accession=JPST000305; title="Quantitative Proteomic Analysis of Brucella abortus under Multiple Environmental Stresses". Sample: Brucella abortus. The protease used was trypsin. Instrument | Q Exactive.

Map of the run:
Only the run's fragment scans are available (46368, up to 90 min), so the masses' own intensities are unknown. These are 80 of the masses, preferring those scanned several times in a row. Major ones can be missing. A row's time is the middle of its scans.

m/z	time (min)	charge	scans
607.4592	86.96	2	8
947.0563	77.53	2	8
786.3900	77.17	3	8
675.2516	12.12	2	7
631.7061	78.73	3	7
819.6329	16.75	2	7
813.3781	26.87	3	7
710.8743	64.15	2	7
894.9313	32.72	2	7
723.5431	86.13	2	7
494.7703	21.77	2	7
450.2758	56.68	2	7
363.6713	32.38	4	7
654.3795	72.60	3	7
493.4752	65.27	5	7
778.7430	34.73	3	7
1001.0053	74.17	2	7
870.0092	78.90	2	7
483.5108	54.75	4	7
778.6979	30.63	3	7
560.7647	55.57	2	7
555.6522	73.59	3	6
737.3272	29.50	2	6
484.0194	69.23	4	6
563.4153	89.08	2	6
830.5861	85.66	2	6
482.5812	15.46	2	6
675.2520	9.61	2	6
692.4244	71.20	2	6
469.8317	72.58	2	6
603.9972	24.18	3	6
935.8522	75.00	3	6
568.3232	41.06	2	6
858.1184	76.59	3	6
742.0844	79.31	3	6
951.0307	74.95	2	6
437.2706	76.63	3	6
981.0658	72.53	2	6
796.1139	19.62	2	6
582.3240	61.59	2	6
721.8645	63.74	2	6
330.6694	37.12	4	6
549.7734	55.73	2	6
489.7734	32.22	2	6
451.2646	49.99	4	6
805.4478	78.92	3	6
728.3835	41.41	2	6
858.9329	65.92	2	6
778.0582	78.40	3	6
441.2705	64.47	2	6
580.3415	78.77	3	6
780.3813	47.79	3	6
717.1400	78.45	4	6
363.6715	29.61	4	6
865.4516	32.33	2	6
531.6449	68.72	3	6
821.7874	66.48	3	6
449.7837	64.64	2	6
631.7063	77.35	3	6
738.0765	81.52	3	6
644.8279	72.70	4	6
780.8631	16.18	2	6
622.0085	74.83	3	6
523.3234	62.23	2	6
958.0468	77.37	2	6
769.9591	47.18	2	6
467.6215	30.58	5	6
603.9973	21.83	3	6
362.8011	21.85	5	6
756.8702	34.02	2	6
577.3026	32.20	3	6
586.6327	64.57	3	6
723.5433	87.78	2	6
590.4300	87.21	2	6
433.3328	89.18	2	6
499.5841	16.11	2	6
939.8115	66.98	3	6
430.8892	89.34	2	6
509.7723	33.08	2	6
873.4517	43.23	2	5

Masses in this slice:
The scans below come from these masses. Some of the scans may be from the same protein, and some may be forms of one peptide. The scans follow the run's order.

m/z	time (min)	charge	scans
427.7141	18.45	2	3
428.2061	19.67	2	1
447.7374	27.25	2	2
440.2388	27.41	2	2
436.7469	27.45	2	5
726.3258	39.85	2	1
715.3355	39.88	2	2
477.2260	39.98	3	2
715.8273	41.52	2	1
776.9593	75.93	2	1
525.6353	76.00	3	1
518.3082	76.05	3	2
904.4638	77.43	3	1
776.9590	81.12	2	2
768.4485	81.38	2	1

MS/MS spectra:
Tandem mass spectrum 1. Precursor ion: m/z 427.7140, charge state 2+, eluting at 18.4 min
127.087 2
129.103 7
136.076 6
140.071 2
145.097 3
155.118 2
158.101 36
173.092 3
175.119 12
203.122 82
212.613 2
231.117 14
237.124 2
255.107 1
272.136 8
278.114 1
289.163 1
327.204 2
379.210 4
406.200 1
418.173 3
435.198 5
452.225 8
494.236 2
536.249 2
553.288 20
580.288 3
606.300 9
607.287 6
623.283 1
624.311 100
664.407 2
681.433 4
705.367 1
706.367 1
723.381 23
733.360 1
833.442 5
Explained peaks: imm. Y (136.076) | int AT-CO (145.097) | int AT (173.092) | y1 (175.119) | a2 (203.122) | b2 (231.117) | y2-NH3 (272.136) | int YN (278.114) | y2 (289.163) | y3-NH3 (435.198) | y3 (452.225) | y4-NH3 (536.249) | y5-H2O (606.300) | y5-NH3 (607.287) | y5 (624.311) | y6-H2O (705.367) | y6 (723.381)
Peptide call: MVATYNR [almost certain]
From: Small ribosomal subunit protein uS4 (rpsD, Q57DS5)

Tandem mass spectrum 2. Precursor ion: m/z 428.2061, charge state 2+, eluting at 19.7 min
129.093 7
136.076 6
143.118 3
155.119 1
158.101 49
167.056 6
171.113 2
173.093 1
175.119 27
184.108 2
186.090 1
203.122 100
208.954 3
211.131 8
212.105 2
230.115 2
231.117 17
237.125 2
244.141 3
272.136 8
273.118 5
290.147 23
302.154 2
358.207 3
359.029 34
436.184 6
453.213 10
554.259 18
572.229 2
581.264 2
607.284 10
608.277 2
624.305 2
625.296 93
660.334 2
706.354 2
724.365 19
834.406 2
Relative to scan 1, the neutral mass is about 0.98 Da heavier. Shared peaks include scan 1's b2 and y1. Moved by the same mass: that scan's y2 to 290.147, y3 to 453.213, y5 to 625.296, y6 to 724.365.
Explained peaks: imm. Y (136.076) | int VA-CO (143.118) | int VA (171.113) | int AT (173.093) | y1 (175.119) | a2 (203.122) | b2 (231.117) | y2-H2O (272.136) | y2-NH3 (273.118) | y2 (290.147) | b3 (302.154) | y3-NH3 (436.184) | y3 (453.213) | y4 (554.259) | y5-H2O (607.284) | y5 (625.296) | y6-H2O (706.354) | y6 (724.365)
Peptide call: MVATYN(+0.98)R [almost certain]
From: Small ribosomal subunit protein uS4 (rpsD, Q57DS5)

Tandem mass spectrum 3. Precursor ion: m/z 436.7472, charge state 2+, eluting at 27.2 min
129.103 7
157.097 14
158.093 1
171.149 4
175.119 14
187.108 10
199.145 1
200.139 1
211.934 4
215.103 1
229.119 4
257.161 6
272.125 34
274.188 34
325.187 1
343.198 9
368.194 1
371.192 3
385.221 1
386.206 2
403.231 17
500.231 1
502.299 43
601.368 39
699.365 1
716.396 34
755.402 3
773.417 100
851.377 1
Explained peaks: a2 (129.103) | b2 (157.097) | y1-NH3 (158.093) | int VV-CO (171.149) | y1 (175.119) | int DV-CO (187.108) | int VV (199.145) | int DV (215.103) | int VE (229.119) | y2-NH3 (257.161) | b3 (272.125) | y2 (274.188) | a4 (343.198) | b4 (371.192) | y3-H2O (385.221) | y3-NH3 (386.206) | y3 (403.231) | y4 (502.299) | y5 (601.368) | y6-NH3 (699.365) | y6 (716.396) | y7-H2O (755.402) | y7 (773.417)
Peptide call: VGDVVEVR [almost certain]
From: Small ribosomal subunit protein uS4 (rpsD, Q57DS5)

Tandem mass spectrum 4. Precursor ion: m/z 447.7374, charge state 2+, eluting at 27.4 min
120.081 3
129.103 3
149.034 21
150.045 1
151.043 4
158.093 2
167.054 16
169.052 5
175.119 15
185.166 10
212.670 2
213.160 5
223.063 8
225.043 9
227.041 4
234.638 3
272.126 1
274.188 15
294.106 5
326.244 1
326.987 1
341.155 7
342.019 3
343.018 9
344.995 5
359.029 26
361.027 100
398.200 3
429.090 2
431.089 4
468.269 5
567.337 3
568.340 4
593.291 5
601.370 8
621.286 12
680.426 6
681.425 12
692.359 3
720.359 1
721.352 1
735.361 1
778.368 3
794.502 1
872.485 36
Against scan 3, this peptide measures about 21.98 Da heavier. Shared peaks include that scan's y1, y2 and y5. Moved by the same mass: scan 3's b3 to 294.106.
Explained peaks: a2 (129.103) | y1-NH3 (158.093) | y1 (175.119) | y2 (274.188) | b3 (294.106) | y7++ (398.200) | a6 (593.291) | y5 (601.370) | b6 (621.286) | a7 (692.359) | b7 (720.359) | y6-NH3 (721.352) | y7-NH3 (778.368)
Peptide call: VGDVVEVR and a sodium ion in place of a proton (+21.982 Da), position not fixed by the fragments [highly likely]
From: Small ribosomal subunit protein uS4 (rpsD, Q57DS5)

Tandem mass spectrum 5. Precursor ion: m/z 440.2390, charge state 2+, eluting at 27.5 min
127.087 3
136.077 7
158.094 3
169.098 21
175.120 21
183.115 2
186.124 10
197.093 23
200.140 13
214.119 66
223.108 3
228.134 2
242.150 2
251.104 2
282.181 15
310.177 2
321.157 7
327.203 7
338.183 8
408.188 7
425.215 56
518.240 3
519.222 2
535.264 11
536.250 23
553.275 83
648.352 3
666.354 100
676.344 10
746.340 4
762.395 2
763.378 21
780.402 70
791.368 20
Explained peaks: imm. Y (136.077) | y1-NH3 (158.094) | y1 (175.120) | a2 (186.124) | b2-NH3 (197.093) | int NI-CO (200.140) | b2 (214.119) | int SY-CO (223.108) | int NI (228.134) | int IQ (242.150) | int SY (251.104) | b3-NH3 (310.177) | y2-NH3 (321.157) | b3 (327.203) | y2 (338.183) | y3-NH3 (408.188) | y3 (425.215) | y4-H2O (535.264) | y4-NH3 (536.250) | y4 (553.275) | y5-H2O (648.352) | y5 (666.354) | y6-H2O (762.395) | y6-NH3 (763.378) | y6 (780.402)
Peptide call: VNIQSYR [almost certain]
From: Small ribosomal subunit protein uS4 (rpsD, Q57DS5)

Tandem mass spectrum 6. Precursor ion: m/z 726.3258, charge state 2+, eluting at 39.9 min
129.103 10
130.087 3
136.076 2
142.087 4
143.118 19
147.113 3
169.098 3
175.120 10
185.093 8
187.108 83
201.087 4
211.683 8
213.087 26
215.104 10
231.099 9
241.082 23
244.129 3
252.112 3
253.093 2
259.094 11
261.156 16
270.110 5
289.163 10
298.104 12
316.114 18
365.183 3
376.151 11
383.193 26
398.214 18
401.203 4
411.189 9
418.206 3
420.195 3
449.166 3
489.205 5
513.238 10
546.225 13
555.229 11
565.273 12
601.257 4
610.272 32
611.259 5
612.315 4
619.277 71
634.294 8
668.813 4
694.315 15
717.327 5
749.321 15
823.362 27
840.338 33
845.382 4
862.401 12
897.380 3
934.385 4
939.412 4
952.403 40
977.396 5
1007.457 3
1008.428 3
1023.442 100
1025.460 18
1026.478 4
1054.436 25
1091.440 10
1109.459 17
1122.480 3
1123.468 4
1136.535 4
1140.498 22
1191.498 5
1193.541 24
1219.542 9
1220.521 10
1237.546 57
Explained peaks: y1-H2O (129.103) | y1-NH3 (130.087) | imm. Y (136.076) | y1 (147.113) | int PD-CO (185.093) | a2 (187.108) | int PD (213.087) | b2 (215.104) | y2-NH3 (244.129) | int HN (252.112) | int DH (253.093) | y2 (261.156) | int PDY (376.151) | y3 (398.214) | y4 (513.238) | y10-H2O++ (610.272) | y5 (612.315) | y10++ (619.277) | y11++ (668.813) | precursor-H2O++ (717.327) | y6 (749.321) | b7 (840.338) | y7-NH3 (845.382) | y7 (862.401) | b8 (939.412) | y8-H2O (1007.457) | y8-NH3 (1008.428) | y8 (1025.460) | b9 (1054.436) | y9-H2O (1122.480) | y9-NH3 (1123.468) | y9 (1140.498) | b10 (1191.498) | y10-H2O (1219.542) | y10-NH3 (1220.521) | y10 (1237.546)
Peptide call: DVPDYIDVDHNK plus a sodium ion in place of a proton (+21.982 Da), site not determined [highly likely]
From: Small ribosomal subunit protein uS4 (rpsD, Q57DS5)

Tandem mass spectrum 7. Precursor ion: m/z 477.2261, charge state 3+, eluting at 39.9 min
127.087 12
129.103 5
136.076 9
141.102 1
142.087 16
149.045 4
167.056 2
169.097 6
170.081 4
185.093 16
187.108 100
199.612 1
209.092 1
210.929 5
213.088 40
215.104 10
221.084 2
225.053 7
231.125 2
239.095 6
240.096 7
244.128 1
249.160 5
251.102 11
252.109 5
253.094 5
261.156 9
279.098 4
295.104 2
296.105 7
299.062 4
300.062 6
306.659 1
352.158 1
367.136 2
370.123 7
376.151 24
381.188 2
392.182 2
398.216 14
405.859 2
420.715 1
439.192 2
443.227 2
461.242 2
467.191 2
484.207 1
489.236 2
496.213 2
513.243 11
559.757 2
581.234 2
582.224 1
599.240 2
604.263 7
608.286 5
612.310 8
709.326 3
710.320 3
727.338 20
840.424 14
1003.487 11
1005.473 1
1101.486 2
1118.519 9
Relative to scan 6, the neutral mass is about 21.98 Da lighter. Shared peaks include scan 6's b2, y2, y3, y4 and y5. Shifted by that mass, divided by the ion's charge: that scan's y6 to 727.338, y7 to 840.424, y8 to 1003.487, y9 to 1118.519, y10++ to 608.286.
Explained peaks: y1-H2O (129.103) | imm. Y (136.076) | int PD-CO (185.093) | a2 (187.108) | y3++ (199.612) | int PD (213.088) | b2 (215.104) | y2-NH3 (244.128) | int DY-CO (251.102) | int HN (252.109) | int DH (253.094) | y2 (261.156) | int DY (279.098) | y5++ (306.659) | int DHN (367.136) | int PDY (376.151) | y3-NH3 (381.188) | int DYI (392.182) | y3 (398.216) | y10+++ (405.859) | y7++ (420.715) | int DVDH (467.191) | int PDYI (489.236) | y4-NH3 (496.213) | y4 (513.243) | y9++ (559.757) | int PDYID (604.263) | y10++ (608.286) | y5 (612.310) | y6-H2O (709.326) | y6-NH3 (710.320) | y6 (727.338) | y7 (840.424) | y8 (1003.487) | y9-NH3 (1101.486) | y9 (1118.519)
Peptide call: DVPDYIDVDHNK [almost certain]
From: Small ribosomal subunit protein uS4 (rpsD, Q57DS5)

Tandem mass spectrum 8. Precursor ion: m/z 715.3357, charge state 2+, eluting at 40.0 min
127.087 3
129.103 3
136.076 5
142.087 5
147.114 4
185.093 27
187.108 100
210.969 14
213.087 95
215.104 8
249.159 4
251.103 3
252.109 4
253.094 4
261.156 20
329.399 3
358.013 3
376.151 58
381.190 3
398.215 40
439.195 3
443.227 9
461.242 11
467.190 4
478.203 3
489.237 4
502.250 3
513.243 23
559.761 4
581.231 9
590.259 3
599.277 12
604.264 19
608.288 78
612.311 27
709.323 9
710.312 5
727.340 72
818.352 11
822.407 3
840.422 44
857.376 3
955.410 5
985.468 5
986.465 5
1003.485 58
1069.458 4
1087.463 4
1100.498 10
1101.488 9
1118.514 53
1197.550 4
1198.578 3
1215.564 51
Same neutral mass as scan 7, at another charge and at about the same time. Shared peaks include that scan's y4, y5, y6, y7, y8, y9, y9++ and y10++.
Explained peaks: y1-H2O (129.103) | imm. Y (136.076) | y1 (147.114) | int PD-CO (185.093) | a2 (187.108) | int PD (213.087) | b2 (215.104) | int HN (252.109) | int DH (253.094) | y2 (261.156) | int PDY (376.151) | y3-NH3 (381.190) | y3 (398.215) | int DVDH (467.190) | int PDYI (489.237) | y8++ (502.250) | y4 (513.243) | y9++ (559.761) | y10-H2O++ (599.277) | int PDYID (604.264) | y10++ (608.288) | y5 (612.311) | y6-H2O (709.323) | y6-NH3 (710.312) | y6 (727.340) | b7 (818.352) | y7-H2O (822.407) | y7 (840.422) | y8-H2O (985.468) | y8-NH3 (986.465) | y8 (1003.485) | y9-H2O (1100.498) | y9-NH3 (1101.488) | y9 (1118.514) | y10-H2O (1197.550) | y10 (1215.564)
Peptide call: DVPDYIDVDHNK [almost certain]
From: Small ribosomal subunit protein uS4 (rpsD, Q57DS5)

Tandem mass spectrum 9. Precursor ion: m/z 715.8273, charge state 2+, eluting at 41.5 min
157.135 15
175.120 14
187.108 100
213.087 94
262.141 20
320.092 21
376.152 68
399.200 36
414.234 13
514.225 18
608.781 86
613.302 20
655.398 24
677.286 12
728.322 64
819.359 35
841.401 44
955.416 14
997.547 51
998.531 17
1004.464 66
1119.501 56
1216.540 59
Against scan 8, the neutral mass is about 0.98 Da heavier. Moved by the same mass: scan 8's y2 to 262.141, y3 to 399.200, y4 to 514.225, y5 to 613.302, y6 to 728.322.
Explained peaks: a2 (187.108) | int PD (213.087) | y2 (262.141) | int PDY (376.152) | y3 (399.200) | y4 (514.225) | y10++ (608.781) | y5 (613.302) | y6 (728.322) | y7 (841.401) | y8 (1004.464) | y9 (1119.501) | y10 (1216.540)
Peptide call: DVPDYIDVDHN(+0.98)K [highly likely]
From: Small ribosomal subunit protein uS4 (rpsD, Q57DS5)

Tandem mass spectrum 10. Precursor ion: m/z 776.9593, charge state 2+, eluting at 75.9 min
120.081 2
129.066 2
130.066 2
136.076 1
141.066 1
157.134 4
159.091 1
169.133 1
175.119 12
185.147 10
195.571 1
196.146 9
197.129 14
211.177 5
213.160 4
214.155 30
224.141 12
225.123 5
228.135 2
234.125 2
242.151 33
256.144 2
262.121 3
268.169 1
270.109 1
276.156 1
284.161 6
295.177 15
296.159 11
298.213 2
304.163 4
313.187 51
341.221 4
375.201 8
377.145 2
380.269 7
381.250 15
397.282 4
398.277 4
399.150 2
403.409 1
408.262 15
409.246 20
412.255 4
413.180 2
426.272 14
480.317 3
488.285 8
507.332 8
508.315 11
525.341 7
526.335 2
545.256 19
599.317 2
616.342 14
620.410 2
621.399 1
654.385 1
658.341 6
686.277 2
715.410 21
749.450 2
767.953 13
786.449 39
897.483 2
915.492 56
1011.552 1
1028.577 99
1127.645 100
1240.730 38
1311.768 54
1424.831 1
Explained peaks: y1 (175.119) | int IV (213.160) | a2 (214.155) | b2-H2O (224.141) | b2-NH3 (225.123) | int VQ (228.135) | b2 (242.151) | b3-H2O (295.177) | b3-NH3 (296.159) | int LAI (298.213) | y2 (304.163) | b3 (313.187) | int VQL (341.221) | y3 (375.201) | int LAIV (397.282) | a4 (398.277) | b4-H2O (408.262) | b4-NH3 (409.246) | int AVQL (412.255) | b4 (426.272) | y4 (488.285) | b5-H2O (507.332) | b5-NH3 (508.315) | b5 (525.341) | y5-NH3 (599.317) | y5 (616.342) | b6-H2O (620.410) | b6-NH3 (621.399) | y6 (715.410) | precursor-H2O++ (767.953) | y7 (786.449) | y8-H2O (897.483) | y8 (915.492) | y9-NH3 (1011.552) | y9 (1028.577) | y10 (1127.645) | y11 (1240.730) | y12 (1311.768)
Peptide call: QLAIVLEAVQLAER [almost certain]
From: Small ribosomal subunit protein uS4 (rpsD, Q57DS5)

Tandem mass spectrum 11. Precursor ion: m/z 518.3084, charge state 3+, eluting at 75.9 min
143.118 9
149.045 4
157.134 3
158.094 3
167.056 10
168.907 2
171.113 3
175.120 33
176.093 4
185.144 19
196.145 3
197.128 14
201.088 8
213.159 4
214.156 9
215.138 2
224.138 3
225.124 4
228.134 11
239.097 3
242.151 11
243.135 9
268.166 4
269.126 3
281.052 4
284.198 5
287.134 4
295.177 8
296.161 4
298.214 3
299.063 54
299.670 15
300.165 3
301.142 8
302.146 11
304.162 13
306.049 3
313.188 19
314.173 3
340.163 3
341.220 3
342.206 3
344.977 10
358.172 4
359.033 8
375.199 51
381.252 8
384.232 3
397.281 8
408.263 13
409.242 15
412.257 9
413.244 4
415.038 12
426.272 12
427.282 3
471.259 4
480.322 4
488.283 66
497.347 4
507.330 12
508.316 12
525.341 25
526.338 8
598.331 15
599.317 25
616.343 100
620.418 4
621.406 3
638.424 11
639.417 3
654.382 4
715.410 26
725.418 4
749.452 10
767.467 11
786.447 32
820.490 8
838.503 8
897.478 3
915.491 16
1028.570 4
Same neutral mass as scan 10, at another charge and at about the same time. Shared peaks include that scan's y2, y3, y4, y5, y6, y7, y8 and y9.
Explained peaks: int AV-CO (143.118) | y1-NH3 (158.094) | int AV (171.113) | y1 (175.120) | int EA (201.088) | int IV (213.159) | a2 (214.156) | int LE-CO (215.138) | b2-H2O (224.138) | b2-NH3 (225.124) | int VQ (228.134) | b2 (242.151) | int LE (243.135) | int AIV (284.198) | y2-NH3 (287.134) | b3-H2O (295.177) | b3-NH3 (296.161) | int LAI (298.214) | y5-H2O++ (299.670) | y2 (304.162) | b3 (313.188) | int LEA (314.173) | int VQL (341.220) | y3-NH3 (358.172) | y3 (375.199) | int LAIV (397.281) | b4-H2O (408.263) | b4-NH3 (409.242) | int AVQL (412.257) | b4 (426.272) | y4-NH3 (471.259) | y4 (488.283) | a5 (497.347) | b5-H2O (507.330) | b5-NH3 (508.316) | b5 (525.341) | y5-H2O (598.331) | y5-NH3 (599.317) | y5 (616.343) | b6-H2O (620.418) | b6 (638.424) | y6 (715.410) | b7-H2O (749.452) | b7 (767.467) | y7 (786.447) | b8-H2O (820.490) | b8 (838.503) | y8-H2O (897.478) | y8 (915.491) | y9 (1028.570)
Peptide call: QLAIVLEAVQLAER [almost certain]
From: Small ribosomal subunit protein uS4 (rpsD, Q57DS5)

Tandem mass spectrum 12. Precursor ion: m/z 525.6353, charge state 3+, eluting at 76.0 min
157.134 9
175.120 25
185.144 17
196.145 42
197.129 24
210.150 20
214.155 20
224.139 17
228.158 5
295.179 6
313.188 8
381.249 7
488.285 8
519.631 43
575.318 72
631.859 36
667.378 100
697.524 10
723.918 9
Explained peaks: y1 (175.120) | a2 (214.155) | b2-H2O (224.139) | b3-H2O (295.179) | b3 (313.188) | y4 (488.285) | precursor-H2O+++ (519.631) | y10++ (575.318) | y11++ (631.859) | y12++ (667.378) | y13++ (723.918)
Peptide call: QLAIVLEAVQLAER and a sodium ion in place of a proton (+21.982 Da), position not fixed by the fragments [about even]
From: Small ribosomal subunit protein uS4 (rpsD, Q57DS5), if the peptide is right

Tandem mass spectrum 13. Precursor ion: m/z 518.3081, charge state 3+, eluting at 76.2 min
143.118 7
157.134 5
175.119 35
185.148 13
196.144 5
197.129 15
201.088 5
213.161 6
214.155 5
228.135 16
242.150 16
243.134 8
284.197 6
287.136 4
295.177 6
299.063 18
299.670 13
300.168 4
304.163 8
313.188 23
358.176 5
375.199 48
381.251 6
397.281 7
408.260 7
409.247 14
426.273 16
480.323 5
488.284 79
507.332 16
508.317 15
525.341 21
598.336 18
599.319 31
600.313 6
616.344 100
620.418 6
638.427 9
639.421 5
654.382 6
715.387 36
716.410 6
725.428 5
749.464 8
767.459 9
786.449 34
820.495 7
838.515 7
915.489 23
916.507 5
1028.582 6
Same precursor as scan 11 and at about the same time. Shared peaks include that scan's y1, y2, y3, y4, y5, y7, y8 and y9.
Explained peaks: y1 (175.119) | int EA (201.088) | int IV (213.161) | a2 (214.155) | int VQ (228.135) | b2 (242.150) | int LE (243.134) | int AIV (284.197) | y2-NH3 (287.136) | b3-H2O (295.177) | y5-H2O++ (299.670) | y2 (304.163) | b3 (313.188) | y3-NH3 (358.176) | y3 (375.199) | int LAIV (397.281) | b4-H2O (408.260) | b4-NH3 (409.247) | b4 (426.273) | y4 (488.284) | b5-H2O (507.332) | b5-NH3 (508.317) | b5 (525.341) | y5-H2O (598.336) | y5-NH3 (599.319) | y5 (616.344) | b6-H2O (620.418) | b6 (638.427) | b7-H2O (749.464) | y7 (786.449) | b8-H2O (820.495) | y8 (915.489) | y9 (1028.582)
Peptide call: QLAIVLEAVQLAER [almost certain]
From: Small ribosomal subunit protein uS4 (rpsD, Q57DS5)

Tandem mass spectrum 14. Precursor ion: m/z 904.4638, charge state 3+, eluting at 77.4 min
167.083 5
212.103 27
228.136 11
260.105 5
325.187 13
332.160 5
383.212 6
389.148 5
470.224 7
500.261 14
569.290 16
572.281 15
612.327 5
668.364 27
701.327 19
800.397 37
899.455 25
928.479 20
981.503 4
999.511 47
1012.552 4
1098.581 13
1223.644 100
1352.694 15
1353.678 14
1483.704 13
Explained peaks: int PN (212.103) | int VQ (228.136) | int QM (260.105) | int PNL (325.187) | int PYA (332.160) | int QME (389.148) | int PGLSD (470.224) | b6 (569.290) | y4 (572.281) | y10++ (612.327) | b7 (668.364) | y5 (701.327) | y6 (800.397) | y7 (899.455) | b9 (928.479) | b10-H2O (981.503) | b10 (999.511) | y8 (1012.552) | b11 (1098.581) | y10 (1223.644) | y11 (1352.694) | y12 (1483.704)
Peptide call: VPGLSDVPYAVQMEPNLVVEFYSR at M+2 [almost certain]
From: Small ribosomal subunit protein uS4 (rpsD, Q57DS5)

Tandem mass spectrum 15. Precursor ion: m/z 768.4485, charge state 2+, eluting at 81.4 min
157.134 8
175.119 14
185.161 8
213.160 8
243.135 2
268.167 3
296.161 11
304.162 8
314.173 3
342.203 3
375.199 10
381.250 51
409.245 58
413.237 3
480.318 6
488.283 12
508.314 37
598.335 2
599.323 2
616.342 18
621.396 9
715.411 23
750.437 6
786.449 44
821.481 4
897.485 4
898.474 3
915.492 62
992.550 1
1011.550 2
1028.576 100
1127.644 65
Relative to scan 13, the neutral mass is about 17.02 Da lighter. Shared peaks include that scan's y1, y2, y3, y4, y5, y7, y8 and y9. Moved by the same mass: that scan's b3 to 296.161, b4 to 409.245, b5 to 508.314, b6 to 621.396.
Explained peaks: y1 (175.119) | int IV (213.160) | int LE (243.135) | a3 (268.167) | b3 (296.161) | y2 (304.162) | int LEA (314.173) | int VLE (342.203) | y3 (375.199) | a4 (381.250) | b4 (409.245) | int VLEA (413.237) | a5 (480.318) | y4 (488.283) | b5 (508.314) | y5-H2O (598.335) | y5 (616.342) | b6 (621.396) | y6 (715.411) | b7 (750.437) | y7 (786.449) | b8 (821.481) | y8-H2O (897.485) | y8 (915.492) | y9-NH3 (1011.550) | y9 (1028.576) | y10 (1127.644)
Peptide call: (-17.03)-QLAIVLEAVQLAER [almost certain]
From: Small ribosomal subunit protein uS4 (rpsD, Q57DS5)

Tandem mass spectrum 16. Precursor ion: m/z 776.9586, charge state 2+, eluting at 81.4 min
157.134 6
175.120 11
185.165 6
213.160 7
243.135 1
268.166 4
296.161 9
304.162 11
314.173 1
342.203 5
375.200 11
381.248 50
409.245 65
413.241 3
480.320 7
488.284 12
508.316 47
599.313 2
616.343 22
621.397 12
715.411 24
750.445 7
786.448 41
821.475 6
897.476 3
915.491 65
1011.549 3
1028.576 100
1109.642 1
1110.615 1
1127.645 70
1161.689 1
The same neutral mass as scan 13, at another charge, but 5 min later. Shared peaks include scan 13's y1, y2, y3, y4, y5, y7, y8 and y9.
Explained peaks: y1 (175.120) | int IV-CO (185.165) | int IV (213.160) | int LE (243.135) | b3-NH3 (296.161) | y2 (304.162) | int LEA (314.173) | int VLE (342.203) | y3 (375.200) | b4-NH3 (409.245) | int VLEA (413.241) | y4 (488.284) | b5-NH3 (508.316) | y5-NH3 (599.313) | y5 (616.343) | b6-NH3 (621.397) | y6 (715.411) | b7-NH3 (750.445) | y7 (786.448) | b8-NH3 (821.475) | y8-H2O (897.476) | y8 (915.491) | y9-NH3 (1011.549) | y9 (1028.576) | y10-H2O (1109.642) | y10-NH3 (1110.615) | y10 (1127.645) | b11-NH3 (1161.689)
Peptide call: QLAIVLEAVQLAER [almost certain]
From: Small ribosomal subunit protein uS4 (rpsD, Q57DS5)

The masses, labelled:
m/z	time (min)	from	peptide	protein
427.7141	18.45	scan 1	MVATYNR	rpsD
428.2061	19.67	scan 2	MVATYN(+0.98)R	rpsD
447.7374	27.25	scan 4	VGDVVEVR + a sodium ion in place of a proton (+21.982 Da) (site open)	rpsD
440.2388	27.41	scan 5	VNIQSYR	rpsD
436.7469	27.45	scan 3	VGDVVEVR	rpsD
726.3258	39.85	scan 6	DVPDYIDVDHNK with a sodium ion in place of a proton (+21.982 Da); the site is not settled	rpsD
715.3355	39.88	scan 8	DVPDYIDVDHNK	rpsD
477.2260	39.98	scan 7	DVPDYIDVDHNK	rpsD
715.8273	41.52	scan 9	DVPDYIDVDHN(+0.98)K	rpsD
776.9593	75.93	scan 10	QLAIVLEAVQLAER	rpsD
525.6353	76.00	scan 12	QLAIVLEAVQLAER with a sodium ion in place of a proton (+21.982 Da) (unlocalised) (only a guess)	rpsD, if the peptide is right
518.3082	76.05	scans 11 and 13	QLAIVLEAVQLAER	rpsD
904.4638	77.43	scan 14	VPGLSDVPYAVQMEPNLVVEFYSR at M+2	rpsD
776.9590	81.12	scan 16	QLAIVLEAVQLAER	rpsD
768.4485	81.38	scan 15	(-17.03)-QLAIVLEAVQLAER	rpsD

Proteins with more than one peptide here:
- Scans 1, 2, 3, 4, 5, 6, 7, 8, 9, 10, 11, 13, 14, 15 and 16: 6 peptides of Small ribosomal subunit protein uS4 (rpsD, Q57DS5). These scans cover residues 128-134, 137-144 and 149-205 of its 205 residues. Scan 12 may belong here too.